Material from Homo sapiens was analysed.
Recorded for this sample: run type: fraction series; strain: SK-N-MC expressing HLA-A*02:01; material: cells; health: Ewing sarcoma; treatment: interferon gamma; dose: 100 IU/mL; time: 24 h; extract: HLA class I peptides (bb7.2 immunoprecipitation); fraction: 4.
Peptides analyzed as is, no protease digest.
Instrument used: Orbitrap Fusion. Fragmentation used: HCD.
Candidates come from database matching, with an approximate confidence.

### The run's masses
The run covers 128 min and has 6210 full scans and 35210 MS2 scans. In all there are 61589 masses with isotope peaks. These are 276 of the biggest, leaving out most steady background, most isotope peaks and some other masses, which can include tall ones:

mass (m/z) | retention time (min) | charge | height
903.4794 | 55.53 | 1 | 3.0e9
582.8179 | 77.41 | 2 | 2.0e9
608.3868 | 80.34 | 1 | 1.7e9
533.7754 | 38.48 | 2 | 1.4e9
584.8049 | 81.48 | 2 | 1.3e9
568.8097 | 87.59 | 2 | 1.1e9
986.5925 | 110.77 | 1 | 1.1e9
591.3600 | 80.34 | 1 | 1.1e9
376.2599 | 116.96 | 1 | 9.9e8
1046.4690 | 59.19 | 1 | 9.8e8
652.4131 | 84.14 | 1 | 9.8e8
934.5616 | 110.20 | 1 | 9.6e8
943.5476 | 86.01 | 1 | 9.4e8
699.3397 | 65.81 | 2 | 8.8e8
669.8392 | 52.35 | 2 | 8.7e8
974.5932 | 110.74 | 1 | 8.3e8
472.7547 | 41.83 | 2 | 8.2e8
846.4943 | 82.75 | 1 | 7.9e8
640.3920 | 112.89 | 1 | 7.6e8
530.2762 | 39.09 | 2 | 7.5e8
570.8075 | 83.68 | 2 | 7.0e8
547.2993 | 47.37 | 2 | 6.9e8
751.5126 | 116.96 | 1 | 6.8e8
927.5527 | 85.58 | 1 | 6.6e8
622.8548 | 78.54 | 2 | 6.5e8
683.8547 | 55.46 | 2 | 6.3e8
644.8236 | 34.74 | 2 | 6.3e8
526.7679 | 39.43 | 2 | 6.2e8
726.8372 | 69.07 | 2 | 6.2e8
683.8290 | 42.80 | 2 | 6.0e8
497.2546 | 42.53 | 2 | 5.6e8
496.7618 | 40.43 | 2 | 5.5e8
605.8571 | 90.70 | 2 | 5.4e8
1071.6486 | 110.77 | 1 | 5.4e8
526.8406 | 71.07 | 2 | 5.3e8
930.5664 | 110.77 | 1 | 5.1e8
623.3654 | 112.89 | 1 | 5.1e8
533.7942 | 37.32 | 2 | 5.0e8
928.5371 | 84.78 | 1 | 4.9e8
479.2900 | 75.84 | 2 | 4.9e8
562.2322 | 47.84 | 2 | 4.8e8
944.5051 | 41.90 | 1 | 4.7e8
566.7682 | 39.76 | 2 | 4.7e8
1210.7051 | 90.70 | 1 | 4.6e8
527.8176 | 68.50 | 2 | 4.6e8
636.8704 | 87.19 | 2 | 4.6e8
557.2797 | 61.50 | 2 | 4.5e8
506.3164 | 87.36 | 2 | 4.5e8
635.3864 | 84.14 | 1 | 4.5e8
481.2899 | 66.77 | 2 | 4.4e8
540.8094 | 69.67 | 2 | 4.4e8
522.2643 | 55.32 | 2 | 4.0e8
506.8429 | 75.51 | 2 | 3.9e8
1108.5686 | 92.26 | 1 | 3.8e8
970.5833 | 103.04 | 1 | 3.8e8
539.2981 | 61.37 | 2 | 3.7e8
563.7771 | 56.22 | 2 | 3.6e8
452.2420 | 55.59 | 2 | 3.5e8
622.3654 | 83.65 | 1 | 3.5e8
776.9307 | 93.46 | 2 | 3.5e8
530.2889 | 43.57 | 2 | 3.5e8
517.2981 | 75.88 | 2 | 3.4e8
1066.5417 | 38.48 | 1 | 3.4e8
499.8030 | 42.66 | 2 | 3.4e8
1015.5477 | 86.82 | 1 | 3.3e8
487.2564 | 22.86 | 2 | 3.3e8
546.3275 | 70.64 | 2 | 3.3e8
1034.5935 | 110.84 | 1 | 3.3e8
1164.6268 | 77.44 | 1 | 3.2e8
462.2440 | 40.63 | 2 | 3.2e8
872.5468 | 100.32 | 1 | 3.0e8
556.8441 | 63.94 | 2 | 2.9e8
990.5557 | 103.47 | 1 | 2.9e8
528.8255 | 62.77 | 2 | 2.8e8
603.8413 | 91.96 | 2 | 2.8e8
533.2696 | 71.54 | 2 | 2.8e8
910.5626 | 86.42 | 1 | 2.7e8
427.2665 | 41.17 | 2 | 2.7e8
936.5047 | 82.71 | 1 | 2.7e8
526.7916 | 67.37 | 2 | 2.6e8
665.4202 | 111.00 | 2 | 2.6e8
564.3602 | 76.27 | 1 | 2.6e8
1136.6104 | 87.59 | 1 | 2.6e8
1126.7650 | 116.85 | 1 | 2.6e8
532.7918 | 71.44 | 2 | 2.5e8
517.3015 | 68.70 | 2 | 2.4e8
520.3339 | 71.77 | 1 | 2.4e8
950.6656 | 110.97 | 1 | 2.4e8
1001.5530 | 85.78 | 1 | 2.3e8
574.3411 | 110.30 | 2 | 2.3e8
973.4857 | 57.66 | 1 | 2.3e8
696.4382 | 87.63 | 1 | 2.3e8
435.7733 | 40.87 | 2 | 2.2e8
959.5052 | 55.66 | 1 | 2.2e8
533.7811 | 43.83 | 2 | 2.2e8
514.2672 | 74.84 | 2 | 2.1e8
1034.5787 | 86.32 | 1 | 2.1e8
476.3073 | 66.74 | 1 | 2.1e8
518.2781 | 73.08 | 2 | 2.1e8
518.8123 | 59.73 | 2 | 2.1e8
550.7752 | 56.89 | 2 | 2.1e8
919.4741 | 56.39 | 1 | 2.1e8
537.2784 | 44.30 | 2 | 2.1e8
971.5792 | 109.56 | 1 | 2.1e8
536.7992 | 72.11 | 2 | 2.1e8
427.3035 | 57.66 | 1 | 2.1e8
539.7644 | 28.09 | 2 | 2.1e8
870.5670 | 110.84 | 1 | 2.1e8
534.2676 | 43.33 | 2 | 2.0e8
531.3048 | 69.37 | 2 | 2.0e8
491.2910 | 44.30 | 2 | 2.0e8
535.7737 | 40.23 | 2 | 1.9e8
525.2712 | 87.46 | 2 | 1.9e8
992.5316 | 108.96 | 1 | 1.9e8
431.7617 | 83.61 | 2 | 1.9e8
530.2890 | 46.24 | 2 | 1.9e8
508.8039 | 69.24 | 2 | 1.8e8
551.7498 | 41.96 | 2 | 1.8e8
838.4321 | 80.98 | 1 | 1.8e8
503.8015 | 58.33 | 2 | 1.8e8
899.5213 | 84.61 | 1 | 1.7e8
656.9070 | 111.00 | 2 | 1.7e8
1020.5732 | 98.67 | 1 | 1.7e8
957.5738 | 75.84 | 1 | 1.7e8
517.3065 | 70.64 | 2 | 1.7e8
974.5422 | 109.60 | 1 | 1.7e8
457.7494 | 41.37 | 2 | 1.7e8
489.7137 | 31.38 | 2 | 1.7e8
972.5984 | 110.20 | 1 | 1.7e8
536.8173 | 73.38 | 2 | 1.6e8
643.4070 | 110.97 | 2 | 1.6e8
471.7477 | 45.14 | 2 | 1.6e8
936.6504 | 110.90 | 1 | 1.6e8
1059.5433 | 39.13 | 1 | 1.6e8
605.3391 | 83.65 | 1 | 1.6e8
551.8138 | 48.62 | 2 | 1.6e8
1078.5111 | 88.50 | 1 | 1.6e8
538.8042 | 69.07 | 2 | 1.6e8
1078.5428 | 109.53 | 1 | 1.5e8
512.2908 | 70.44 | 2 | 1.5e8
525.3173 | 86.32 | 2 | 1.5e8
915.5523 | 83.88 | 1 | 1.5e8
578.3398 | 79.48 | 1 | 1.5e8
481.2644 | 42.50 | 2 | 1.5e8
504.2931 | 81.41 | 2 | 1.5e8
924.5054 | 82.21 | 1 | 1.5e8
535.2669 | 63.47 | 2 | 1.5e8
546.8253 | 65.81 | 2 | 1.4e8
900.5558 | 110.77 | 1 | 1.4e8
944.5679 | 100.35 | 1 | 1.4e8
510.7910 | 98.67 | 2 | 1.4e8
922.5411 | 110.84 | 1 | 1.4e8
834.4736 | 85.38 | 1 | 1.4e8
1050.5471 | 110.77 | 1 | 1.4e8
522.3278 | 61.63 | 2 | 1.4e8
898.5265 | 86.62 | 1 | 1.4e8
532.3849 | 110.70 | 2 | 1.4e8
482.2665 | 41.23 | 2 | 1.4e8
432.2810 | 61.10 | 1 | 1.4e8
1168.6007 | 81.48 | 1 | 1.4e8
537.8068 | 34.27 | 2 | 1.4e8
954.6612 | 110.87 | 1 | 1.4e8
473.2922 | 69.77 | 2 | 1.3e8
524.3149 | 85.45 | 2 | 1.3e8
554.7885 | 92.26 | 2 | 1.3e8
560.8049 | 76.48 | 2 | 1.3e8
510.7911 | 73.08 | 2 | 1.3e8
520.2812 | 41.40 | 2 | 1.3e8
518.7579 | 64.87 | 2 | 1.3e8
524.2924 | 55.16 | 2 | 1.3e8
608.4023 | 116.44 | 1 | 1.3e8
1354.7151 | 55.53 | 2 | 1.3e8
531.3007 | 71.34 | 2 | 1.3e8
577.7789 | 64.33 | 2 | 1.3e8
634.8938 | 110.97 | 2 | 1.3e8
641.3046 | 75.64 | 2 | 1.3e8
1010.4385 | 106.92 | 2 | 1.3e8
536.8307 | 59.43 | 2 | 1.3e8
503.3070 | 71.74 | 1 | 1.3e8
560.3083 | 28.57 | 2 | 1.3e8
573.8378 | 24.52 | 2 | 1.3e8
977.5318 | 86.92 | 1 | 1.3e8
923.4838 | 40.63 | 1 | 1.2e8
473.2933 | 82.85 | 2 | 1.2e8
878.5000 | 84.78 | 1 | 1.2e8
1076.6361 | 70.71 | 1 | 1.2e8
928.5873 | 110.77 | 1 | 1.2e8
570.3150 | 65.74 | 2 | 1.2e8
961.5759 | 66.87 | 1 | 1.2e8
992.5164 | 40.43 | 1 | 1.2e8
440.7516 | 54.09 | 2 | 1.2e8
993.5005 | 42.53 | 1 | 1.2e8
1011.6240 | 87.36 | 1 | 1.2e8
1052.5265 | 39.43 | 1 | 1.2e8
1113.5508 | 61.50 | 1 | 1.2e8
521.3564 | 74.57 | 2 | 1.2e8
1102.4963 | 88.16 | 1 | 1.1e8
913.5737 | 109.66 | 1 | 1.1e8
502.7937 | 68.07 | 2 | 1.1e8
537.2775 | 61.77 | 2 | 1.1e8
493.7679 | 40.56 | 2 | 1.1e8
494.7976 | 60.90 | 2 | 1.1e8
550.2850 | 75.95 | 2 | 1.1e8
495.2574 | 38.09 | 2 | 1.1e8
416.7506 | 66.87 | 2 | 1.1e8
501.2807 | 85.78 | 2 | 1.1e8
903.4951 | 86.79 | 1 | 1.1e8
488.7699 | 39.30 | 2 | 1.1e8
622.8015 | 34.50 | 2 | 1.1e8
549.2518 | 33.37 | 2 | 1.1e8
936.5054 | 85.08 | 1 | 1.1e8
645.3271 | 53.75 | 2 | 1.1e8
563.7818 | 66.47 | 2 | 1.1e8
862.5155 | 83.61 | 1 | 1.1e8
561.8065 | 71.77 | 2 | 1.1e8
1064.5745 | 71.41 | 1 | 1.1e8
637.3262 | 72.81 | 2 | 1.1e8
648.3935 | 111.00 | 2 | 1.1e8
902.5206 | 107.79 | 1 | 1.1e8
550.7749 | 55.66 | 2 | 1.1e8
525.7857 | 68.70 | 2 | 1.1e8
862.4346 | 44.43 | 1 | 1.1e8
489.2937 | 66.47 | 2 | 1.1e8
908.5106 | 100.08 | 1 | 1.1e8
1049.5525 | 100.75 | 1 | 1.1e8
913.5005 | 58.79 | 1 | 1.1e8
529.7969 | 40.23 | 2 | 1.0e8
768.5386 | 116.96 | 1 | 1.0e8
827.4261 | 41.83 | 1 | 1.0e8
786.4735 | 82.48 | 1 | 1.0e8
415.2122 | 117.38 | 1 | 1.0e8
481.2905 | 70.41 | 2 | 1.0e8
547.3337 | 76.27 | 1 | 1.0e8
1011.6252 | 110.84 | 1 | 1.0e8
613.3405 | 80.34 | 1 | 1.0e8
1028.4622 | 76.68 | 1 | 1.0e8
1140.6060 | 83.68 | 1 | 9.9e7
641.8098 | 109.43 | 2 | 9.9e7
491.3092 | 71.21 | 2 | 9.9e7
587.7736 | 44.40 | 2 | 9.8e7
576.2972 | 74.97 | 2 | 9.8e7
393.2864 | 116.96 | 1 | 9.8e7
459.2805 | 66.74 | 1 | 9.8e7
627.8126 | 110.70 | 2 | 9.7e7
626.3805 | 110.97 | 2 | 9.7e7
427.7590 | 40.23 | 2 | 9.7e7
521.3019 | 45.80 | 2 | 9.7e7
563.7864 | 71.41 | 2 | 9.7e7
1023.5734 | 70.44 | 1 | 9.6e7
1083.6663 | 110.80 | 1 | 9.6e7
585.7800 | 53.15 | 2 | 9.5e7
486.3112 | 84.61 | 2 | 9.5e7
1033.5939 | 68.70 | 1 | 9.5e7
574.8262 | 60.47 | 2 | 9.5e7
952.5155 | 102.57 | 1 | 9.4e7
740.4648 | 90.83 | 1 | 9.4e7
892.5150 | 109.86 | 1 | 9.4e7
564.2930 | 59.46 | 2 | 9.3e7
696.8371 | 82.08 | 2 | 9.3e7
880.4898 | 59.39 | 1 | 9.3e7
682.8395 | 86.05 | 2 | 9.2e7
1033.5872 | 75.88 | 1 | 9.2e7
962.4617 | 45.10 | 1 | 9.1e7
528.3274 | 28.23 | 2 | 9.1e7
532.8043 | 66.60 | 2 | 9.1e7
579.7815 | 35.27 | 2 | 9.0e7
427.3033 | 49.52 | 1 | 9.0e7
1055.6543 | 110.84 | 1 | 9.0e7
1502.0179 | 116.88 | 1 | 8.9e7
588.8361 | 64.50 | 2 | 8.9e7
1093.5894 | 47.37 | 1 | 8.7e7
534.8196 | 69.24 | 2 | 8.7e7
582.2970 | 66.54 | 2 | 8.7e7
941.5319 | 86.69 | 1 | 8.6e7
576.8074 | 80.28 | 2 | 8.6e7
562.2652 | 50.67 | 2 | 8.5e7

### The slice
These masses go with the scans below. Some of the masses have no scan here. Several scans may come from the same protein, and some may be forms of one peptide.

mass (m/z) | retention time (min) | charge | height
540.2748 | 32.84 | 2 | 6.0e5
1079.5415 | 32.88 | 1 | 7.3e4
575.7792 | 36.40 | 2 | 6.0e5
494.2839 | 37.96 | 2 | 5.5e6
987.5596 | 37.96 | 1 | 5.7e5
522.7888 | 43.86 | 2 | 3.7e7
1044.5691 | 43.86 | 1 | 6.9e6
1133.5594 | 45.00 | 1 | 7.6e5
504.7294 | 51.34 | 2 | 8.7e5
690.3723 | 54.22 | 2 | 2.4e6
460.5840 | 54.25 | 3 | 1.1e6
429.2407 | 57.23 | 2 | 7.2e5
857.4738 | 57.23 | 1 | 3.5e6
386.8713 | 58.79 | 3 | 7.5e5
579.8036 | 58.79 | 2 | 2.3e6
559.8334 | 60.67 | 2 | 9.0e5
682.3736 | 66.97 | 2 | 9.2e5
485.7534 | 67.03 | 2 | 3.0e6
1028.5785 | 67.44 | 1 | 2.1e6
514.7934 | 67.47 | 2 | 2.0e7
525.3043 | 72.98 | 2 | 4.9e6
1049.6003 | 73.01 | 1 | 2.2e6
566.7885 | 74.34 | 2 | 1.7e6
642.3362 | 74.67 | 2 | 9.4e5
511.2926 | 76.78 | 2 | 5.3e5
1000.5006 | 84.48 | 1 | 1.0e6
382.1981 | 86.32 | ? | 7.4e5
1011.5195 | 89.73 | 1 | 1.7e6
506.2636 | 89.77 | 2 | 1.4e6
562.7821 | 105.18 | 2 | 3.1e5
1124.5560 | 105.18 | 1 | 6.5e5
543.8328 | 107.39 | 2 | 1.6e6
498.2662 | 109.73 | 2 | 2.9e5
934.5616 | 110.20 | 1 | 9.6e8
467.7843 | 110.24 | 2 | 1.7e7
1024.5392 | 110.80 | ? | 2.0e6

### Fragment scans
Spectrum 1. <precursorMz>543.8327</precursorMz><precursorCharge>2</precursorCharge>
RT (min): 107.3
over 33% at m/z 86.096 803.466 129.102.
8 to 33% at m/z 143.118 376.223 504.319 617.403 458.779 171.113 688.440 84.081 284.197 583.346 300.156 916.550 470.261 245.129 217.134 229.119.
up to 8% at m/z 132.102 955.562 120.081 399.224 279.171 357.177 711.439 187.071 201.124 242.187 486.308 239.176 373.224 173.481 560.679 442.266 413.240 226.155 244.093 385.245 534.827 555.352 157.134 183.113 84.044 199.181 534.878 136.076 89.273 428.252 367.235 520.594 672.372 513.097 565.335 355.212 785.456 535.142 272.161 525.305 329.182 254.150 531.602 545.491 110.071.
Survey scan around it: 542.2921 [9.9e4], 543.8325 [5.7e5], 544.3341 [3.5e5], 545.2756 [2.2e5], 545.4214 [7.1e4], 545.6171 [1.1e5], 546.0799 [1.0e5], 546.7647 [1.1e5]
Sequence: GIIDAIKPFL, probability 0.75; else GLIDAIKPFL, probability 0.20
The I/L forms fit the peaks equally well.
Source protein: Torsin-1B (TOR1B, O14657) (or a close relative)
Peaks accounted for, assuming the first:
- 84.08: immonium K-NH3
- 86.10: immonium L/I
- 120.08: immonium F
- 132.10: y(1)
- 143.12: a(2)
- 171.11: b(2)
- 187.07: internal DA
- 201.12: internal ID-CO
- 217.13: internal PF-CO
- 226.16: internal KP
- 229.12: internal ID
- 242.19: internal IK
- 245.13: internal PF
- 279.17: y(2)
- 284.20: b(3)
- 300.16: internal IDA
- 373.22: internal KPF
- 376.22: y(3)
- 399.22: b(4)
- 413.24: internal IIDA
- 428.25: internal DAIK
- 442.27: a(5)
- 458.78: y(8)^2
- 470.26: b(5)
- 486.31: y(4)-H2O
- 504.32: y(4)
- 534.83: p-H2O^2
- 555.35: a(6)
- 565.34: b(6)-H2O
- 583.35: b(6)
- 617.40: y(5)
- 688.44: y(6)
- 711.44: b(7)
- 785.46: y(7)-H2O
- 803.47: y(7)
- 916.55: y(8)
- 955.56: b(9)

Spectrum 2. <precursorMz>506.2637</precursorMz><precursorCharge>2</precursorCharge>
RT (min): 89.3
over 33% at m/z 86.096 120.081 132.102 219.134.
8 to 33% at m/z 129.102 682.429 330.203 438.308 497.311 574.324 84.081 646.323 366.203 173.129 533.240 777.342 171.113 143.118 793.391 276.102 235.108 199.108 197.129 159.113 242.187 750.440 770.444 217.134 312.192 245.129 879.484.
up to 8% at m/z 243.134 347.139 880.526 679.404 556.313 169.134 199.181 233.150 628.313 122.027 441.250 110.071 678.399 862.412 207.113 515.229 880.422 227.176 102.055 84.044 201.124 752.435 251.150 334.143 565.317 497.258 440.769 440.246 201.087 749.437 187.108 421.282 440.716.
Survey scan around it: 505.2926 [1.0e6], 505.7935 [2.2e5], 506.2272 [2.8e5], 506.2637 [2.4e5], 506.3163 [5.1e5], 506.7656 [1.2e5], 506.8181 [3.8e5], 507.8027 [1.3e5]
Sequence: SVM(+15.99)QAIFSI, probability 0.99
Source protein: Ubiquitin carboxyl-terminal hydrolase 13 (USP13, Q92995)
Peaks accounted for:
- 84.04: immonium Q-NH3
- 86.10: immonium L/I
- 120.08: immonium F
- 132.10: y(1)
- 159.11: a(2)
- 187.11: b(2)
- 201.12: y(2)-H2O
- 207.11: internal FS-CO
- 219.13: y(2)
- 235.11: internal FS
- 276.10: internal M(+15.99)Q
- 334.14: b(3)
- 347.14: internal M(+15.99)QA
- 366.20: y(3)
- 497.26: p-H2O^2
- 515.23: b(5)-H2O
- 533.24: b(5)
- 628.31: b(6)-H2O
- 646.32: b(6)
- 793.39: b(7)
- 862.41: b(8)-H2O
- 880.42: b(8)

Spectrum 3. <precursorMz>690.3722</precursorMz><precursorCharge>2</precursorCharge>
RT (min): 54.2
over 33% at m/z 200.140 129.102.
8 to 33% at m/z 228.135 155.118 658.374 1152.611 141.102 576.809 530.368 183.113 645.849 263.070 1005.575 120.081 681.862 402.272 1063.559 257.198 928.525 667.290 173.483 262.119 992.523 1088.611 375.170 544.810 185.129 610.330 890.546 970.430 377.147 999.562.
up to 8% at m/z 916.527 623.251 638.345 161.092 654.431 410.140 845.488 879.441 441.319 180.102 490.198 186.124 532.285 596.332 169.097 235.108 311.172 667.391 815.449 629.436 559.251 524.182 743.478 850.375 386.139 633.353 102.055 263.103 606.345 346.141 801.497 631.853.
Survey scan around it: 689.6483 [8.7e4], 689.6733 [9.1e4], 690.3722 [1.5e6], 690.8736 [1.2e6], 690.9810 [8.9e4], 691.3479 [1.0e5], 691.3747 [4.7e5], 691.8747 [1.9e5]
Sequence: NIM(+15.99)DFNVKKLAA, probability 0.99
Source protein: Endophilin-B1 (SH3GLB1, Q9Y371)
Peaks accounted for:
- 120.08: immonium F
- 161.09: y(2)
- 185.13: internal LA
- 200.14: a(2)
- 228.14: b(2)
- 235.11: internal DF-CO
- 257.20: internal KK
- 262.12: internal FN
- 263.07: internal M(+15.99)D
- 263.10: internal DF
- 311.17: b(3)-CH4SO
- 375.17: b(3)
- 377.15: internal DFN
- 402.27: y(4)
- 410.14: internal M(+15.99)DF
- 441.32: internal KKLA
- 490.20: b(4)
- 524.18: internal M(+15.99)DFN
- 530.37: y(5)
- 544.81: y(10)-CH4SO^2
- 576.81: y(10)^2
- 610.33: b(10)^2
- 629.44: y(6)
- 633.35: y(11)^2
- 645.85: b(11)^2
- 658.37: p-CH4SO^2
- 681.86: p-NH3^2
- 743.48: y(7)
- 850.38: b(7)
- 890.55: y(8)
- 1005.58: y(9)
- 1088.61: y(10)-CH4SO
- 1152.61: y(10)

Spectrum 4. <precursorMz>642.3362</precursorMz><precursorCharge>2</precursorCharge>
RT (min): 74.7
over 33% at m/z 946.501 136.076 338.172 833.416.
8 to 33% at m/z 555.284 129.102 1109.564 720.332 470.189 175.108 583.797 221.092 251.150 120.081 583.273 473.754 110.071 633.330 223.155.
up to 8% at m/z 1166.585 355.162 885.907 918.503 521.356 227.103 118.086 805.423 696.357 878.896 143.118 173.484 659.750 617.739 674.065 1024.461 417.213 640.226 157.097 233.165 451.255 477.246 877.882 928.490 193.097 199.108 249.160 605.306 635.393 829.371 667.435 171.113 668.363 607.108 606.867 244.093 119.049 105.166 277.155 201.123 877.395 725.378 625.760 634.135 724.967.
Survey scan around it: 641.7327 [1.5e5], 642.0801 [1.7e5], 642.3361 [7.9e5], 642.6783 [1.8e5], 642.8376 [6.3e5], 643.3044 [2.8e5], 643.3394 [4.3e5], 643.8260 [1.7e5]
Sequence: HLPEQDLIYGV, probability 0.99
Source protein: Semaphorin-5B (SEMA5B, Q9P283)
Peaks accounted for:
- 110.07: immonium H
- 118.09: y(1)
- 136.08: immonium Y
- 157.10: y(2)-H2O
- 175.11: y(2)
- 193.10: internal YG-CO
- 199.11: internal PE-CO
- 221.09: internal YG
- 223.16: a(2)
- 227.10: internal PE
- 244.09: internal QD
- 249.16: internal IY-CO
- 251.15: b(2)
- 277.16: internal IY
- 338.17: y(3)
- 355.16: internal PEQ
- 417.21: b(7)^2
- 451.26: y(4)
- 470.19: internal PEQD
- 473.75: b(8)^2
- 477.25: b(4)
- 555.28: b(9)^2
- 583.27: internal PEQDL
- 583.80: b(10)^2
- 605.31: b(5)
- 633.33: p-H2O^2
- 696.36: internal PEQDLI
- 720.33: b(6)
- 805.42: a(7)
- 833.42: b(7)
- 918.50: a(8)
- 928.49: b(8)-H2O
- 946.50: b(8)
- 1109.56: b(9)
- 1166.59: b(10)

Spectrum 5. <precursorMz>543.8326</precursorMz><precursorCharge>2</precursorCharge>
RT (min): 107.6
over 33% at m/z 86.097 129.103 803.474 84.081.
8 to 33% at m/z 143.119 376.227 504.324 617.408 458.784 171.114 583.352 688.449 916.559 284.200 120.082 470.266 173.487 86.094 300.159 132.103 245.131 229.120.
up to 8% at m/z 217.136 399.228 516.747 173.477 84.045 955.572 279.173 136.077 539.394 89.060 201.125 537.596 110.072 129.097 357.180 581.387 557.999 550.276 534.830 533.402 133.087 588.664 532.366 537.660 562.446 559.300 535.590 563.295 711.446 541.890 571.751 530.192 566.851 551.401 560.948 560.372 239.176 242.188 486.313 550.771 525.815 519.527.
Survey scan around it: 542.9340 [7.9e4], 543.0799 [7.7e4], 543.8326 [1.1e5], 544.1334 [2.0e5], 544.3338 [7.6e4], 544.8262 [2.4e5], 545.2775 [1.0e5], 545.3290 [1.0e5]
Sequence: GIIDAIKPFL, probability 0.75; else GLIDAIKPFL, probability 0.20
The I/L forms fit the peaks equally well.
Source protein: Torsin-1B (TOR1B, O14657) (or a close relative)
Peaks accounted for, assuming the first:
- 84.08: immonium K-NH3
- 86.10: immonium L/I
- 120.08: immonium F
- 132.10: y(1)
- 143.12: a(2)
- 171.11: b(2)
- 201.13: internal ID-CO
- 217.14: internal PF-CO
- 229.12: internal ID
- 242.19: internal IK
- 245.13: internal PF
- 279.17: y(2)
- 284.20: b(3)
- 300.16: internal IDA
- 376.23: y(3)
- 399.23: b(4)
- 458.78: y(8)^2
- 470.27: b(5)
- 486.31: y(4)-H2O
- 504.32: y(4)
- 534.83: p-H2O^2
- 583.35: b(6)
- 617.41: y(5)
- 688.45: y(6)
- 711.45: b(7)
- 803.47: y(7)
- 916.56: y(8)
- 955.57: b(9)

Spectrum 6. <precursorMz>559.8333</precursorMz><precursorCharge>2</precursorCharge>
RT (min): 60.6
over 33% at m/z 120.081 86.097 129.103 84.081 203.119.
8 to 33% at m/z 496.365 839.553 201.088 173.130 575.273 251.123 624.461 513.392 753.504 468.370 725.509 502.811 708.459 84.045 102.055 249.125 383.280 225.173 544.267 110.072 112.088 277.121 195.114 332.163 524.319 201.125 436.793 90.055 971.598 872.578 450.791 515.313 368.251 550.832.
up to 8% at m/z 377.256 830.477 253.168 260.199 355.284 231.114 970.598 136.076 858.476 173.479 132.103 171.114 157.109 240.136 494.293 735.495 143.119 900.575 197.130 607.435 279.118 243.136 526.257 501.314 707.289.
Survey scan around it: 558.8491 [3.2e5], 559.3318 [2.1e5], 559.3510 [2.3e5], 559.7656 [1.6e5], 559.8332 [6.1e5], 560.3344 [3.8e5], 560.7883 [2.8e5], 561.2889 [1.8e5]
Sequence: RLLLKEFEA, probability 0.99
Source protein: Coiled-coil domain-containing protein 127 (CCDC127, Q96BQ5)
Peaks accounted for:
- 84.05: immonium E-H2O
- 84.08: immonium K-NH3
- 86.10: immonium L/I
- 90.06: y(1)
- 102.06: immonium E
- 112.09: immonium R-NH3
- 120.08: immonium F
- 201.09: y(2)-H2O
- 253.17: b(2)-NH3
- 355.28: a(3)
- 368.25: b(6)-H2O^2
- 377.26: b(6)^2
- 383.28: b(3)
- 450.79: b(7)^2
- 468.37: a(4)
- 496.37: b(4)
- 515.31: b(8)^2
- 550.83: p-H2O^2
- 607.44: b(5)-NH3
- 624.46: b(5)
- 735.50: b(6)-H2O
- 753.50: b(6)
- 872.58: a(7)
- 900.58: b(7)
Further peaks fit a co-eluting peptide: FMNIRPVKL, charge 2, m/z 559.33; its peaks: y(1) 132.10, y(2) 260.20, b(2) 279.12, y(6) 725.51, y(7) 839.55, b(7) 858.48, y(8) 970.60

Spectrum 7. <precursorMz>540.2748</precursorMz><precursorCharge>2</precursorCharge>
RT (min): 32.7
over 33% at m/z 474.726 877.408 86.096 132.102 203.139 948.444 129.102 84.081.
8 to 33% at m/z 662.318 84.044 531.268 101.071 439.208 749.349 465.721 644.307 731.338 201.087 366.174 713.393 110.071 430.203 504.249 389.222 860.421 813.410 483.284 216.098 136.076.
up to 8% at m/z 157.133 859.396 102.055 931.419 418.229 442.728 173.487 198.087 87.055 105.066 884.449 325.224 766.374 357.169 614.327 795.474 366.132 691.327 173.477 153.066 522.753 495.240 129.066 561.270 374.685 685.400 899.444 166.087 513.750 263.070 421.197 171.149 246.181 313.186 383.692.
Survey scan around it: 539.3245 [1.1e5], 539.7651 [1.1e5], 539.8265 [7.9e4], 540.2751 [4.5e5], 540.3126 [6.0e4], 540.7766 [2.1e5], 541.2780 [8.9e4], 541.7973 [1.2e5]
Sequence: KLM(+15.99)DGTSQAL, probability 0.99
Source protein: Wings apart-like protein homolog (WAPL, Q7Z5K2)
Peaks accounted for:
- 84.04: immonium Q-NH3
- 84.08: immonium K-NH3
- 86.10: immonium L/I
- 101.07: immonium Q
- 132.10: y(1)
- 198.09: internal SQ-H2O
- 203.14: y(2)
- 216.10: internal SQ
- 263.07: internal M(+15.99)D
- 313.19: y(3)-H2O
- 325.22: b(3)-CH4SO
- 366.17: b(7)-H2O^2
- 389.22: b(3)
- 418.23: y(4)
- 430.20: b(8)-H2O^2
- 439.21: b(8)^2
- 465.72: b(9)-H2O^2
- 474.73: b(9)^2
- 504.25: b(4)
- 531.27: p-H2O^2
- 561.27: b(5)
- 644.31: b(6)-H2O
- 662.32: b(6)
- 691.33: y(7)
- 731.34: b(7)-H2O
- 749.35: b(7)
- 813.41: b(8)-CH4SO
- 859.40: b(8)-H2O
- 877.41: b(8)
- 884.45: b(9)-CH4SO
- 931.42: b(9)-NH3
- 948.44: b(9)

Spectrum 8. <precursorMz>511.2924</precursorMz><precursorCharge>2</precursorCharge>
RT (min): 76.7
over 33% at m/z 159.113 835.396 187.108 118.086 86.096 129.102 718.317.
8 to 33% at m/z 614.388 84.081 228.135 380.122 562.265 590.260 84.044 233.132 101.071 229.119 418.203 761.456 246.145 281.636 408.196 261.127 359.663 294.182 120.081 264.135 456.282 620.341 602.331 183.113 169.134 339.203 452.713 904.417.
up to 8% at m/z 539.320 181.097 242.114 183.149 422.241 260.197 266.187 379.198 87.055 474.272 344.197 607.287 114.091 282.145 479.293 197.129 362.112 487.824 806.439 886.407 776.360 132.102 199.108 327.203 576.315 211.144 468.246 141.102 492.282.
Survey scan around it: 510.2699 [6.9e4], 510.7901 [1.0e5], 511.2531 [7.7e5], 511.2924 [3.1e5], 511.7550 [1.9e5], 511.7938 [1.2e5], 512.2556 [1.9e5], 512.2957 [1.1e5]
Sequence: none found

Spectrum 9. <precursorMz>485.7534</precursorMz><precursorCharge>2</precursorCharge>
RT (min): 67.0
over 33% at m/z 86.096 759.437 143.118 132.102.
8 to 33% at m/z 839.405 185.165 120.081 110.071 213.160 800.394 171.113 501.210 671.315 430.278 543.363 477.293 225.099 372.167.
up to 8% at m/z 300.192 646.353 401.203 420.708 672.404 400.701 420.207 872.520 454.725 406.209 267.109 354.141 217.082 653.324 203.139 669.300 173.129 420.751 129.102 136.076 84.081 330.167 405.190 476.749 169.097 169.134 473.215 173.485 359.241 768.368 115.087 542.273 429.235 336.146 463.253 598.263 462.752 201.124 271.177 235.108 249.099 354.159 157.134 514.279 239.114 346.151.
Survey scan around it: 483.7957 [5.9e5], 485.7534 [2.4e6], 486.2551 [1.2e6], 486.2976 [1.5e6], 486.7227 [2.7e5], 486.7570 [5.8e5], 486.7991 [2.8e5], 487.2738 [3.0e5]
Sequence: GLFSHEPAL, probability 0.99
Source protein: Ninein-like protein (NINL, Q9Y2I6)
Peaks accounted for:
- 86.10: immonium L/I
- 110.07: immonium H
- 120.08: immonium F
- 132.10: y(1)
- 143.12: a(2)
- 169.10: internal PA
- 171.11: b(2)
- 203.14: y(2)
- 225.10: internal SH
- 235.11: internal FS
- 239.11: internal HE-CO
- 249.10: internal HE-H2O
- 267.11: internal HE
- 300.19: y(3)
- 354.14: internal SHE
- 354.16: internal FSH-H2O
- 372.17: internal FSH
- 400.70: y(7)^2
- 420.21: b(8)^2
- 420.71: b(8)^2 13C
- 429.24: y(4)
- 476.75: p-H2O^2
- 501.21: internal FSHE
- 514.28: a(5)
- 542.27: b(5)
- 653.32: y(6)
- 671.32: b(6)
- 768.37: b(7)
- 800.39: y(7)
- 839.41: b(8)
Further peaks fit a co-eluting peptide: VLSELAARL, charge 2, m/z 486.30; its peaks: b(2) 213.16, y(3) 359.24, y(4) 430.28, y(5) 543.36, y(6) 672.40, y(7) 759.44, y(8) 872.52

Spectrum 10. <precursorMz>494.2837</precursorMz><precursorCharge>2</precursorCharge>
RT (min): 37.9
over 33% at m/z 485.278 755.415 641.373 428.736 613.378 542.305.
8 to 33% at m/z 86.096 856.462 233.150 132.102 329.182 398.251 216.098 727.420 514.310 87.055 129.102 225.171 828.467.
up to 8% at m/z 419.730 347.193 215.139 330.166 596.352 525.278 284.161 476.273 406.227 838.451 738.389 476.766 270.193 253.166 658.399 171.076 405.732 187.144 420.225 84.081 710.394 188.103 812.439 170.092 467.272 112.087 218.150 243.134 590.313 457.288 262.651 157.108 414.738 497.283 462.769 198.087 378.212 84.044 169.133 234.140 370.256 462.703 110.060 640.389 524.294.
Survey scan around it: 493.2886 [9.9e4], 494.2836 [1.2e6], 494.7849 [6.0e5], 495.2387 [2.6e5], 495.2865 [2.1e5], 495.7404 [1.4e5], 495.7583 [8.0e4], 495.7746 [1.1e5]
Sequence: RLQSGVNTL, probability 0.99
Source protein: Bromodomain-containing protein 7 (BRD7, Q9NPI1)
Peaks accounted for:
- 84.04: immonium Q-NH3
- 86.10: immonium L/I
- 87.06: immonium N
- 112.09: immonium R-NH3
- 132.10: y(1)
- 188.10: internal QS-CO
- 198.09: internal QS-H2O
- 215.14: y(2)-H2O
- 216.10: internal QS
- 233.15: y(2)
- 234.14: b(4)-H2O^2
- 253.17: b(2)-NH3
- 262.65: b(5)-H2O^2
- 270.19: b(2)
- 329.18: y(3)-H2O
- 330.17: y(3)-NH3
- 347.19: y(3)
- 370.26: a(3)
- 378.21: b(7)^2
- 398.25: b(3)
- 419.73: b(8)-H2O^2
- 420.23: b(8)-NH3^2
- 428.74: b(8)^2
- 467.27: b(4)-H2O
- 514.31: a(5)
- 524.29: b(5)-H2O
- 525.28: b(5)-NH3
- 542.31: b(5)
- 590.31: y(6)
- 613.38: a(6)
- 641.37: b(6)
- 727.42: a(7)
- 738.39: b(7)-NH3
- 755.42: b(7)
- 828.47: a(8)
- 838.45: b(8)-H2O
- 856.46: b(8)

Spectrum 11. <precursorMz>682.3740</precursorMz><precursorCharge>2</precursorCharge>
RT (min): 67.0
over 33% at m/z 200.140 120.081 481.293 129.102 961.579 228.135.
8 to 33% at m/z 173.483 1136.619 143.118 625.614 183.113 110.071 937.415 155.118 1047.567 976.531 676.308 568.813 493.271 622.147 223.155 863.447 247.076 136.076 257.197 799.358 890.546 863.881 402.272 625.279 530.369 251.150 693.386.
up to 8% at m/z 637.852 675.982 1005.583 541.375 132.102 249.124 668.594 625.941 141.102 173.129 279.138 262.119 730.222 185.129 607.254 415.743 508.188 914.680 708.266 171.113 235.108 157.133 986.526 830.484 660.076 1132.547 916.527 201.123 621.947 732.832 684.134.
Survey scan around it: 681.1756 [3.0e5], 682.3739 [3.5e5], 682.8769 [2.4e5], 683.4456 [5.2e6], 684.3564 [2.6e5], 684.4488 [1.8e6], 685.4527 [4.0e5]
Compared with scan 3, the neutral mass is about 16.00 Da lighter. Recurring here: scan 3's b(2), y(4), y(5), y(8) and y(9). Shifted by that mass, divided by the ion's charge: that scan's b(11)^2 to 637.85, y(10) to 1136.62, y(10)^2 to 568.81.
Sequence: NIMDFNVKKLAA, probability 0.99
Source protein: Endophilin-B1 (SH3GLB1, Q9Y371)
Peaks accounted for:
- 120.08: immonium F
- 200.14: a(2)
- 228.14: b(2)
- 402.27: y(4)
- 508.19: internal MDFN
- 530.37: y(5)
- 568.81: y(10)^2
- 637.85: b(11)^2
- 890.55: y(8)
- 1005.58: y(9)
- 1136.62: y(10)

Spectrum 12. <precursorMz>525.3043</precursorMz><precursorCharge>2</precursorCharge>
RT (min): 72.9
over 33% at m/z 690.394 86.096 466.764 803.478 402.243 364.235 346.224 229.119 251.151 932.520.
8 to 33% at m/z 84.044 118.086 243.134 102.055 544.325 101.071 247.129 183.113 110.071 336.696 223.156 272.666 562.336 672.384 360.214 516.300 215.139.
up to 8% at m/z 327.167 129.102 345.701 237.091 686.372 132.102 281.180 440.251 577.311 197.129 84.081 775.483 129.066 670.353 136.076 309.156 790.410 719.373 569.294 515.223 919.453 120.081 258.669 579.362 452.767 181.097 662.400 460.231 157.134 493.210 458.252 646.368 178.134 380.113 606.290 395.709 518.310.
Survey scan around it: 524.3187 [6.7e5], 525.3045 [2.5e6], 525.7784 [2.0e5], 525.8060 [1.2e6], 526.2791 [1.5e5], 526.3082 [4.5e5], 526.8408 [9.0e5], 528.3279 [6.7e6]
Sequence: HLLPTQLEV, probability 0.99
Source protein: INO80 complex subunit D (INO80D, Q53TQ3)
Peaks accounted for:
- 84.04: immonium E-H2O
- 86.10: immonium L/I
- 101.07: immonium Q
- 102.06: immonium E
- 110.07: immonium H
- 118.09: y(1)
- 215.14: internal LE-CO
- 223.16: a(2)
- 229.12: y(2)-H2O
- 243.13: internal LE
- 247.13: y(2)
- 251.15: b(2)
- 272.67: b(5)-H2O^2
- 309.16: internal PTQ-H2O
- 327.17: internal PTQ
- 336.70: b(6)-H2O^2
- 345.70: b(6)^2
- 346.22: b(3)-H2O
- 360.21: y(3)
- 364.24: b(3)
- 402.24: b(7)^2
- 440.25: internal LPTQ
- 458.25: b(8)-NH3^2
- 466.76: b(8)^2
- 516.30: p-H2O^2
- 544.33: b(5)-H2O
- 562.34: b(5)
- 569.29: internal PTQLE
- 662.40: a(6)
- 672.38: b(6)-H2O
- 686.37: y(6)
- 690.39: b(6)
- 775.48: a(7)
- 803.48: b(7)
- 932.52: b(8)

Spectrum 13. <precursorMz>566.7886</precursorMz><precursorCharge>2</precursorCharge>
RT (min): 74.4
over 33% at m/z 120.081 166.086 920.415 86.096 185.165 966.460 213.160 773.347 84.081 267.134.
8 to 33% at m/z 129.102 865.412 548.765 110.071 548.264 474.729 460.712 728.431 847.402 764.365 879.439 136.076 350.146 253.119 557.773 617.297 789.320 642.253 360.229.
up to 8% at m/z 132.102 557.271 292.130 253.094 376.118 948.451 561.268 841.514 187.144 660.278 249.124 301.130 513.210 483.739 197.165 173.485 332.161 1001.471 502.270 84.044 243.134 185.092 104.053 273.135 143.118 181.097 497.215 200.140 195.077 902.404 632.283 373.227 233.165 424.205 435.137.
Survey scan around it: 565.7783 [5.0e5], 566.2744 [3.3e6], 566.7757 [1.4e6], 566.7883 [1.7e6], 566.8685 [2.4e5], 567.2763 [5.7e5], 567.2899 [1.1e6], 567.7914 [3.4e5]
Sequence: VIFPDHYEI, probability 0.99
Source protein: Ubiquitin carboxyl-terminal hydrolase 13 (USP13, Q92995)
Peaks accounted for:
- 84.04: immonium E-H2O
- 86.10: immonium L/I
- 110.07: immonium H
- 120.08: immonium F
- 132.10: y(1)
- 136.08: immonium Y
- 185.17: a(2)
- 213.16: b(2)
- 243.13: y(2)-H2O
- 253.09: internal DH
- 273.14: internal HY-CO
- 301.13: internal HY
- 350.15: internal PDH
- 360.23: b(3)
- 424.21: y(3)
- 460.71: y(7)^2
- 497.22: internal FPDH
- 513.21: internal PDHY
- 561.27: y(4)
- 642.25: internal PDHYE
- 773.35: y(6)
- 902.40: y(7)-H2O
- 920.42: y(7)
- 1001.47: b(8)
Further peaks fit a co-eluting peptide: KIMEDFTTF, charge 2, m/z 566.27; its peaks: y(1) 166.09, y(2) 267.13, b(3) 373.23, b(4) 502.27, b(5) 617.30, b(6) 764.37, b(7) 865.41, b(8) 966.46

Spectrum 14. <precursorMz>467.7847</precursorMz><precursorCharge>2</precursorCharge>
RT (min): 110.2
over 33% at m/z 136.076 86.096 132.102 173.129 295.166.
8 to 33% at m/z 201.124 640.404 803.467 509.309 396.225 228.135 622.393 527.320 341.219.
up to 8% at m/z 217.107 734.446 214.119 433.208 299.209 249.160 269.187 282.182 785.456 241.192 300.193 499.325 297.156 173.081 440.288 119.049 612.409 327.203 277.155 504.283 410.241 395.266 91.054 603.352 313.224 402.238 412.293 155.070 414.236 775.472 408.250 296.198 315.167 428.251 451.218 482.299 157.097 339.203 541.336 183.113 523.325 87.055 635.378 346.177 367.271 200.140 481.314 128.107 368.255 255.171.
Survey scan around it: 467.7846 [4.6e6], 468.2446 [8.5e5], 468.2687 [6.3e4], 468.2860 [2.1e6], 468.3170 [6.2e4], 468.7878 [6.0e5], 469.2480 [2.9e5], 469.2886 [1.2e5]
Sequence: SLVGGLLYL, probability 0.99
Source protein: Dolichyl-diphosphooligosaccharide--protein glycosyltransferase subunit TUSC3 (TUSC3, Q13454)
Peaks accounted for:
- 86.10: immonium L/I
- 132.10: y(1)
- 136.08: immonium Y
- 157.10: internal VG
- 173.13: a(2)
- 183.11: b(2)-H2O
- 201.12: b(2)
- 214.12: internal VGG
- 228.14: internal GGL
- 277.16: y(2)-H2O
- 282.18: b(3)-H2O
- 295.17: y(2)
- 300.19: b(3)
- 327.20: internal LVGG
- 339.20: b(4)-H2O
- 341.22: internal GGLL
- 396.23: b(5)-H2O
- 408.25: y(3)
- 414.24: b(5)
- 499.33: a(6)
- 509.31: b(6)-H2O
- 527.32: b(6)
- 612.41: a(7)
- 622.39: b(7)-H2O
- 635.38: y(6)
- 640.40: b(7)
- 734.45: y(7)
- 775.47: a(8)
- 785.46: b(8)-H2O
- 803.47: b(8)

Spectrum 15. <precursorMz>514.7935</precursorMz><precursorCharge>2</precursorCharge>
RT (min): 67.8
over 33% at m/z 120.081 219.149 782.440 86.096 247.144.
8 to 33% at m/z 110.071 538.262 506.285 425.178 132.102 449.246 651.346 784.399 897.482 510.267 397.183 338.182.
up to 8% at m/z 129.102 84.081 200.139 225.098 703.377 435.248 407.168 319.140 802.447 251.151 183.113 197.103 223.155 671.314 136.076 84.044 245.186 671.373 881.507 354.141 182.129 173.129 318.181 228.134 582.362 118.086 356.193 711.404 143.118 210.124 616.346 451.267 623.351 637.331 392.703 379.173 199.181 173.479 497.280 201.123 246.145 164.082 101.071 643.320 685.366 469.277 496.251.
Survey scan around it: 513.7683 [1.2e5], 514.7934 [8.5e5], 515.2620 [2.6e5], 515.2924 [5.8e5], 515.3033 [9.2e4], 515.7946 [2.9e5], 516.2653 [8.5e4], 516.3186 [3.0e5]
Sequence: FVAESHIIL, probability 0.99
Source protein: Dolichyl-diphosphooligosaccharide--protein glycosyltransferase subunit TUSC3 (TUSC3, Q13454)
Peaks accounted for:
- 84.04: immonium E-H2O
- 86.10: immonium L/I
- 110.07: immonium H
- 120.08: immonium F
- 132.10: y(1)
- 197.10: internal SH-CO
- 219.15: a(2)
- 223.16: internal HI-CO
- 225.10: internal SH
- 245.19: y(2)
- 247.14: b(2)
- 251.15: internal HI
- 318.18: b(3)
- 338.18: internal SHI
- 354.14: internal ESH
- 392.70: b(7)^2
- 425.18: internal AESH
- 449.25: b(8)^2
- 451.27: internal SHII
- 582.36: y(5)
- 643.32: a(6)
- 671.31: b(6)
- 711.40: y(6)
- 782.44: y(7)
- 784.40: b(7)
- 881.51: y(8)
- 897.48: b(8)
Further peaks fit a co-eluting peptide: QVVSFLHTV, charge 2, m/z 515.29; its peaks: y(1) 118.09, b(2) 228.13, y(3) 356.19, y(4) 469.28, y(5) 616.35, y(6) 703.38, y(7) 802.45

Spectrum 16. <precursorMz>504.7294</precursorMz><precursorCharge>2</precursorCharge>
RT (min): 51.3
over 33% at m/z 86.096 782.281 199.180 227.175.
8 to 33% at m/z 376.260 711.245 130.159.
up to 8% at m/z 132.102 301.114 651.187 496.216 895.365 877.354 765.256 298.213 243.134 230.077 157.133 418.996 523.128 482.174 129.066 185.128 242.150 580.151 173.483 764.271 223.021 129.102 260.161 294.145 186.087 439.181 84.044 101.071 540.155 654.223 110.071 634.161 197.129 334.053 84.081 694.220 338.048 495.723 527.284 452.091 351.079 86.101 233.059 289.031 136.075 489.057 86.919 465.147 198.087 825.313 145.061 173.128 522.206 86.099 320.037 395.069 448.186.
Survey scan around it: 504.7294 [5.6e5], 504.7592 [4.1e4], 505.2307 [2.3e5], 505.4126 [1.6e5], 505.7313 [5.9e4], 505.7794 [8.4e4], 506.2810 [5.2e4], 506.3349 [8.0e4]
Sequence: LLQNCSDCL, probability 0.70
Source protein: Desmoplakin (DSP, P15924), if the peptide is right
Peaks accounted for:
- 84.04: immonium Q-NH3
- 86.10: immonium L/I
- 101.07: immonium Q
- 132.10: y(1)
- 199.18: a(2)
- 227.18: b(2)
- 242.15: internal LQ
- 495.72: p-H2O^2
- 496.22: p-NH3^2
- 654.22: y(6)
- 764.27: y(7)-H2O
- 765.26: y(7)-NH3
- 782.28: y(7)
- 877.35: b(8)
- 895.37: y(8)

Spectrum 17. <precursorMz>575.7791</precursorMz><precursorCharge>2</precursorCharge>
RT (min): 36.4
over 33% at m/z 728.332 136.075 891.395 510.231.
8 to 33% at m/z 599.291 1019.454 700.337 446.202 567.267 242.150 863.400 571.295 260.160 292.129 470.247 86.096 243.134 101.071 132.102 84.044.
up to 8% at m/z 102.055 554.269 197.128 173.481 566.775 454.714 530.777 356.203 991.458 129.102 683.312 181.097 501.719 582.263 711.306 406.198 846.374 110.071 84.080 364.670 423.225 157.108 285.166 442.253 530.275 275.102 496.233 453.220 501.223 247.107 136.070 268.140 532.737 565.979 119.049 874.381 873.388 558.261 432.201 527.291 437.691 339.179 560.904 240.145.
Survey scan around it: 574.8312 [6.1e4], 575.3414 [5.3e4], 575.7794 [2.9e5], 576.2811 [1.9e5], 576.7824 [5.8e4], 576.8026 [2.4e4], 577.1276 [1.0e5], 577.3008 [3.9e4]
Sequence: RQANEEYQI, probability 0.99
Source protein: Dolichyl-diphosphooligosaccharide--protein glycosyltransferase subunit TUSC3 (TUSC3, Q13454)
Peaks accounted for:
- 84.04: immonium E-H2O
- 86.10: immonium L/I
- 101.07: immonium Q
- 102.06: immonium E
- 132.10: y(1)
- 136.08: immonium Y
- 242.15: y(2)-H2O
- 243.13: y(2)-NH3
- 260.16: y(2)
- 268.14: b(2)-NH3
- 285.17: b(2)
- 292.13: internal YQ
- 339.18: b(3)-NH3
- 356.20: b(3)
- 364.67: b(6)^2
- 406.20: y(3)-NH3
- 423.23: y(3)
- 437.69: b(7)-NH3^2
- 442.25: a(4)
- 446.20: b(7)^2
- 453.22: b(4)-NH3
- 470.25: b(4)
- 501.22: b(8)-H2O^2
- 501.72: b(8)-NH3^2
- 510.23: b(8)^2
- 566.78: p-H2O^2
- 567.27: p-NH3^2
- 571.30: a(5)
- 582.26: b(5)-NH3
- 599.29: b(5)
- 700.34: a(6)
- 711.31: b(6)-NH3
- 728.33: b(6)
- 863.40: a(7)
- 873.39: b(7)-H2O
- 891.40: b(7)
- 991.46: a(8)
- 1019.45: b(8)

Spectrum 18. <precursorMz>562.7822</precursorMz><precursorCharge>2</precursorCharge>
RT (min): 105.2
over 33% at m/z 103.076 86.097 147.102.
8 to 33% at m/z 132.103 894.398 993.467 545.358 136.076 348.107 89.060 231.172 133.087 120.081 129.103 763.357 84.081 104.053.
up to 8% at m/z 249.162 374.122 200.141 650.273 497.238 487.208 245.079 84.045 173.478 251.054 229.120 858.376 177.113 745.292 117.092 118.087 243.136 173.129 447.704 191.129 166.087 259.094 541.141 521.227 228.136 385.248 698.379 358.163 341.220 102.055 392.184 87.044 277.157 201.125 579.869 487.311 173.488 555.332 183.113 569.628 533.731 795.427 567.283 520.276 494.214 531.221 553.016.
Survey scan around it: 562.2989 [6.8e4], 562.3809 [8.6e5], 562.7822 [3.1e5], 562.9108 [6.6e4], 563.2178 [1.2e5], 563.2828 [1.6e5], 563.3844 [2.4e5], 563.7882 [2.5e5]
Sequence: YLDEELMVL, probability 0.99
Source protein: LIM domain only protein 7 (LMO7, Q8WWI1)
Peaks accounted for:
- 84.05: immonium E-H2O
- 86.10: immonium L/I
- 102.06: immonium E
- 104.05: immonium M
- 132.10: y(1)
- 136.08: immonium Y
- 231.17: y(2)
- 249.16: a(2)
- 277.16: b(2)
- 358.16: internal LDE
- 374.12: internal DEE
- 392.18: b(3)
- 487.21: internal LDEE
- 521.23: b(4)
- 650.27: b(5)
- 763.36: b(6)
- 894.40: b(7)
- 993.47: b(8)

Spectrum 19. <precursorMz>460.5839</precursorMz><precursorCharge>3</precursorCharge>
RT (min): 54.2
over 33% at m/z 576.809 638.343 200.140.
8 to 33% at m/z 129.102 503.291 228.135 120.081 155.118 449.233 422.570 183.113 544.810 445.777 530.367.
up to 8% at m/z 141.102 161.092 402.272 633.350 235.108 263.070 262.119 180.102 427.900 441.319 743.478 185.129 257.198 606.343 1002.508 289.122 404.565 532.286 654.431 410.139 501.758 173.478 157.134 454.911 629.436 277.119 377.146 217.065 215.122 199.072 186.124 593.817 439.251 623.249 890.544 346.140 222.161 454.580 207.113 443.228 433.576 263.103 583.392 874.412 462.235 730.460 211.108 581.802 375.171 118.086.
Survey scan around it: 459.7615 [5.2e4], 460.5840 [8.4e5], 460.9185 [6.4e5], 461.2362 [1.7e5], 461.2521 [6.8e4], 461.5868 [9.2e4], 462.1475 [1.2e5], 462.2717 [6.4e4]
The same neutral mass as scan 3, at another charge and at about the same time. The peaks in common include that scan's y(2), y(4), y(5), y(6), y(7), y(8), y(10)^2 and y(11)^2.
Sequence: NIM(+15.99)DFNVKKLAA, probability 0.99
Source protein: Endophilin-B1 (SH3GLB1, Q9Y371)
Peaks accounted for:
- 120.08: immonium F
- 157.13: internal LA-CO
- 161.09: y(2)
- 185.13: internal LA
- 200.14: a(2)
- 211.11: b(2)-NH3
- 228.14: b(2)
- 235.11: internal DF-CO
- 257.20: internal KK
- 262.12: internal FN
- 263.07: internal M(+15.99)D
- 263.10: internal DF
- 375.17: b(3)
- 377.15: internal DFN
- 402.27: y(4)
- 410.14: internal M(+15.99)DF
- 422.57: y(11)^3
- 439.25: p-CH4SO^3
- 441.32: internal KKLA
- 445.78: y(8)^2
- 454.58: p-H2O^3
- 454.91: p-NH3^3
- 503.29: y(9)^2
- 530.37: y(5)
- 544.81: y(10)-CH4SO^2
- 576.81: y(10)^2
- 629.44: y(6)
- 633.35: y(11)^2
- 743.48: y(7)
- 890.54: y(8)

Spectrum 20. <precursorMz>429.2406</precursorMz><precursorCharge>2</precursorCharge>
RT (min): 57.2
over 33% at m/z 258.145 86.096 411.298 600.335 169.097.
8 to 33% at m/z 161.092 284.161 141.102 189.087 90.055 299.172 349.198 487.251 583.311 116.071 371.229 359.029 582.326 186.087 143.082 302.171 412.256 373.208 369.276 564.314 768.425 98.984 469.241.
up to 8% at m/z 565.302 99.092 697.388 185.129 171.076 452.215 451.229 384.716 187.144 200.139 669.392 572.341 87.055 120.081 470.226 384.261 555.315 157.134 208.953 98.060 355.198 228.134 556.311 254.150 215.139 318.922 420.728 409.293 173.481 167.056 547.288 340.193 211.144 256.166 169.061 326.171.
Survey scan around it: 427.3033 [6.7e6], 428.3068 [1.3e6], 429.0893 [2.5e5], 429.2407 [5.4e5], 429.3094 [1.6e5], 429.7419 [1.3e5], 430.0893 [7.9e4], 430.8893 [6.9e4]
Sequence: STIANIPAA, probability 0.99
Source protein: Protein phosphatase EYA3 (EYA3, Q99504)
Peaks accounted for:
- 86.10: immonium L/I
- 87.06: immonium N
- 90.06: y(1)
- 141.10: internal PA-CO
- 143.08: y(2)-H2O
- 157.13: internal IA-CO
- 161.09: y(2)
- 169.10: internal PA
- 171.08: b(2)-H2O
- 185.13: internal IA
- 186.09: internal AN
- 187.14: internal TI-CO
- 189.09: b(2)
- 200.14: internal NI-CO
- 211.14: internal IP
- 215.14: internal TI
- 228.13: internal NI
- 258.15: y(3)
- 284.16: b(3)-H2O
- 299.17: internal IAN
- 302.17: b(3)
- 355.20: b(4)-H2O
- 371.23: y(4)
- 373.21: b(4)
- 412.26: internal IANI
- 420.73: p-NH3^2
- 469.24: b(5)-H2O
- 470.23: b(5)-NH3
- 487.25: b(5)
- 556.31: y(6)
- 572.34: a(6)
- 582.33: b(6)-H2O
- 583.31: b(6)-NH3
- 600.34: b(6)
- 669.39: y(7)
- 697.39: b(7)
- 768.43: b(8)

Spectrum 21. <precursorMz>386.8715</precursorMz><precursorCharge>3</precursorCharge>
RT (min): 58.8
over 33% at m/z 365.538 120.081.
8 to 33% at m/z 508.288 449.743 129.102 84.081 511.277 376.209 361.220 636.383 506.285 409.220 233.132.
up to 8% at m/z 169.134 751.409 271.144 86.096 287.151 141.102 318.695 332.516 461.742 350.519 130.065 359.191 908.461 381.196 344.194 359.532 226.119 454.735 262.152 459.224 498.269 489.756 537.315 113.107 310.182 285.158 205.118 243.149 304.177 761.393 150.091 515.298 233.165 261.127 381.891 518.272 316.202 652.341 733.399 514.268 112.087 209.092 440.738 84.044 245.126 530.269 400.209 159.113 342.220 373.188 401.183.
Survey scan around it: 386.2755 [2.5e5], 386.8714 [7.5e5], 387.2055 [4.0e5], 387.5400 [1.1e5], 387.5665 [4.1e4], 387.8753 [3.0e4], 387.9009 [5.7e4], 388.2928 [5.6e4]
Sequence: M(+15.99)LFDKFRSV, probability 0.99
Source protein: GATOR1 complex protein NPRL3 (NPRL3, Q12980)
Peaks accounted for:
- 84.08: immonium K-NH3
- 86.10: immonium L/I
- 112.09: immonium R-NH3
- 120.08: immonium F
- 205.12: y(2)
- 233.13: a(2)
- 261.13: b(2)
- 304.18: internal FR
- 310.18: y(5)-NH3^2
- 318.70: y(5)^2
- 344.19: y(3)-NH3
- 361.22: y(3)
- 365.54: p-CH4SO^3
- 376.21: y(6)^2
- 381.20: p-NH3^3
- 440.74: y(7)-H2O^2
- 449.74: y(7)^2
- 459.22: b(4)-CH4SO
- 506.29: y(8)^2
- 508.29: y(4)
- 636.38: y(5)
- 733.40: y(6)-H2O
- 751.41: y(6)

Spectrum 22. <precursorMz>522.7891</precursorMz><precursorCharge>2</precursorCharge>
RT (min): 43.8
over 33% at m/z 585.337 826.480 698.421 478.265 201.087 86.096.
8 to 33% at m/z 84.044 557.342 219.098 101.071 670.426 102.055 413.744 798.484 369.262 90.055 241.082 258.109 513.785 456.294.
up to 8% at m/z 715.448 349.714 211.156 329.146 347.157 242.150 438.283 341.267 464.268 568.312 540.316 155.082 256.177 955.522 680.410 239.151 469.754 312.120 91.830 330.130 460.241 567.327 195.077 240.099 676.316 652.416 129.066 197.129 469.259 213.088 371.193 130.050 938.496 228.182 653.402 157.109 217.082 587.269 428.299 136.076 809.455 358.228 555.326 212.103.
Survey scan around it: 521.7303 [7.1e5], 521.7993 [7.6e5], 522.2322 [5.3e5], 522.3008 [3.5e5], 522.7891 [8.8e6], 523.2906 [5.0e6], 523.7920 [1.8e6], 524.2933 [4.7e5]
Sequence: RVISELQEA, probability 0.99
Source protein: Symplekin (SYMPK, Q92797)
Peaks accounted for:
- 84.04: immonium E-H2O
- 86.10: immonium L/I
- 90.06: y(1)
- 101.07: immonium Q
- 102.06: immonium E
- 201.09: y(2)-H2O
- 217.08: internal SE
- 219.10: y(2)
- 228.18: a(2)
- 239.15: b(2)-NH3
- 240.10: internal QE-H2O
- 242.15: internal LQ
- 256.18: b(2)
- 258.11: internal QE
- 329.15: y(3)-H2O
- 330.13: y(3)-NH3
- 341.27: a(3)
- 347.16: y(3)
- 349.71: b(6)^2
- 369.26: b(3)
- 371.19: internal ELQ
- 413.74: b(7)^2
- 428.30: a(4)
- 438.28: b(4)-H2O
- 456.29: b(4)
- 460.24: y(4)
- 469.26: b(8)-H2O^2
- 469.75: b(8)-NH3^2
- 478.27: b(8)^2
- 513.79: p-H2O^2
- 557.34: a(5)
- 567.33: b(5)-H2O
- 568.31: b(5)-NH3
- 585.34: b(5)
- 670.43: a(6)
- 676.32: y(6)
- 680.41: b(6)-H2O
- 698.42: b(6)
- 798.48: a(7)
- 809.46: b(7)-NH3
- 826.48: b(7)
- 938.50: b(8)-NH3
- 955.52: b(8)

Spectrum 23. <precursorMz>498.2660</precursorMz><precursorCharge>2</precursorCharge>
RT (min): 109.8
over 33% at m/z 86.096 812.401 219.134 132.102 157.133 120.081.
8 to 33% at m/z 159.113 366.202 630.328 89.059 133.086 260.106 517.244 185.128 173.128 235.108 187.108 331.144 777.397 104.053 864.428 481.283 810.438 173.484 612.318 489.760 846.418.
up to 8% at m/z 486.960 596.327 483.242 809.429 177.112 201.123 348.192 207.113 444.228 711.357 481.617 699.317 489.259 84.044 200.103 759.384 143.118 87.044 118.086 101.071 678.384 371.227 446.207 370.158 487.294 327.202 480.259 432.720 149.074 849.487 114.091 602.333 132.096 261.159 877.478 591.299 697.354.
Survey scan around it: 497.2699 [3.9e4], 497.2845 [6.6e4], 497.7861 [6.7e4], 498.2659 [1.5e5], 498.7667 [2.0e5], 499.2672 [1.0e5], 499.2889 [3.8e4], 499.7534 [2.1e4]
Against scan 2, this peptide measures about 16.00 Da lighter. Recurring here: scan 2's b(2), y(1), y(2) and y(3). Moved by the same mass: that scan's b(5) to 517.24, b(6) to 630.33, b(7) to 777.40, b(8) to 864.43.
Sequence: SVMQAIFSI, probability 0.99
Source protein: Ubiquitin carboxyl-terminal hydrolase 13 (USP13, Q92995)
Peaks accounted for:
- 84.04: immonium Q-NH3
- 86.10: immonium L/I
- 101.07: immonium Q
- 104.05: immonium M
- 114.09: y(1)-H2O
- 120.08: immonium F
- 132.10: y(1)
- 157.13: internal AI-CO
- 159.11: a(2)
- 185.13: internal AI
- 187.11: b(2)
- 200.10: internal QA
- 201.12: y(2)-H2O
- 207.11: internal FS-CO
- 219.13: y(2)
- 235.11: internal FS
- 260.11: internal MQ
- 261.16: internal IF
- 331.14: internal MQA
- 348.19: y(3)-H2O
- 366.20: y(3)
- 444.23: internal MQAI
- 446.21: b(4)
- 489.26: p-H2O^2
- 517.24: b(5)
- 602.33: a(6)
- 612.32: b(6)-H2O
- 630.33: b(6)
- 678.38: y(6)
- 759.38: b(7)-H2O
- 777.40: b(7)
- 809.43: y(7)
- 846.42: b(8)-H2O
- 864.43: b(8)

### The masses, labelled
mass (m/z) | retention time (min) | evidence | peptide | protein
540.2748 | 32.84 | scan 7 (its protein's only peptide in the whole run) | KLM(+15.99)DGTSQAL | WAPL (rests on one peptide)
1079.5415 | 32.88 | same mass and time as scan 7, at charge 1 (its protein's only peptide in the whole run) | KLM(+15.99)DGTSQAL | WAPL (rests on one peptide)
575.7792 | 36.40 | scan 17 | RQANEEYQI | TUSC3
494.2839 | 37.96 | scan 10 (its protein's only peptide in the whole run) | RLQSGVNTL | BRD7 (rests on one peptide)
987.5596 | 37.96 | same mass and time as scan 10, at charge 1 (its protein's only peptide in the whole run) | RLQSGVNTL | BRD7 (rests on one peptide)
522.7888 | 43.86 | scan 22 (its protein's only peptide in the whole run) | RVISELQEA | SYMPK (rests on one peptide)
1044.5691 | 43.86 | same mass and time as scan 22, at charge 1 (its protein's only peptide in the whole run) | RVISELQEA | SYMPK (rests on one peptide)
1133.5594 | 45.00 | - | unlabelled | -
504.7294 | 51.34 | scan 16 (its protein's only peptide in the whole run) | LLQNCSDCL (uncertain) | DSP, if the peptide is right (rests on one peptide)
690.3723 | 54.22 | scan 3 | NIM(+15.99)DFNVKKLAA | SH3GLB1
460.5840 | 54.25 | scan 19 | NIM(+15.99)DFNVKKLAA | SH3GLB1
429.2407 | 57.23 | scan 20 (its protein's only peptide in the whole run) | STIANIPAA | EYA3 (rests on one peptide)
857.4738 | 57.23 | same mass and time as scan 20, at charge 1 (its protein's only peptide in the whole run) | STIANIPAA | EYA3 (rests on one peptide)
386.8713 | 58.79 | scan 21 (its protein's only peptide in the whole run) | M(+15.99)LFDKFRSV | NPRL3 (rests on one peptide)
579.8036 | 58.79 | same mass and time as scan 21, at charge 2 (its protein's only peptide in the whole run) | M(+15.99)LFDKFRSV | NPRL3 (rests on one peptide)
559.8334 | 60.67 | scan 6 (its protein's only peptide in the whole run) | RLLLKEFEA | CCDC127 (rests on one peptide)
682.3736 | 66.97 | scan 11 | NIMDFNVKKLAA | SH3GLB1
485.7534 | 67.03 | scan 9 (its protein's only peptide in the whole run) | GLFSHEPAL | NINL (rests on one peptide)
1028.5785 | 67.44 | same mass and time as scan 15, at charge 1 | FVAESHIIL | TUSC3
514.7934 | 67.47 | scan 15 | FVAESHIIL | TUSC3
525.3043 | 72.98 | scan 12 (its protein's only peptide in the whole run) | HLLPTQLEV | INO80D (rests on one peptide)
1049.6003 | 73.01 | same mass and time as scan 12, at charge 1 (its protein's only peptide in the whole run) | HLLPTQLEV | INO80D (rests on one peptide)
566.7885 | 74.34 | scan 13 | VIFPDHYEI | USP13
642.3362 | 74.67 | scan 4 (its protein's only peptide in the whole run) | HLPEQDLIYGV | SEMA5B (rests on one peptide)
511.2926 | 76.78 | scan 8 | unlabelled | -
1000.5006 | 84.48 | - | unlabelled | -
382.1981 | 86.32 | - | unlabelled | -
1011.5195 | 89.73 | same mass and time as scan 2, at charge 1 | SVM(+15.99)QAIFSI | USP13
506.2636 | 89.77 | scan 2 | SVM(+15.99)QAIFSI | USP13
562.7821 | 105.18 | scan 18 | YLDEELMVL | LMO7
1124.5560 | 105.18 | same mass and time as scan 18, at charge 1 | YLDEELMVL | LMO7
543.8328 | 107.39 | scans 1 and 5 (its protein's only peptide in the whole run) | GIIDAIKPFL (I or L uncertain) | TOR1B (or a close relative) (rests on one peptide)
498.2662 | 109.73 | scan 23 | SVMQAIFSI | USP13
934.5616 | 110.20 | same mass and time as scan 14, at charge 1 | SLVGGLLYL | TUSC3
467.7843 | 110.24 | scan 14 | SLVGGLLYL | TUSC3
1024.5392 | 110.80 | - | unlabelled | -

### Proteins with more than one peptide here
- Scans 2, 13 and 23: 2 peptides of Ubiquitin carboxyl-terminal hydrolase 13 (USP13, Q92995). These scans cover residues 140-148 and 349-357 of its 863 residues.
- Scans 14, 15 and 17: 3 peptides of Dolichyl-diphosphooligosaccharide--protein glycosyltransferase subunit TUSC3 (TUSC3, Q13454). These scans cover residues 103-111, 209-217 and 277-285 of its 348 residues.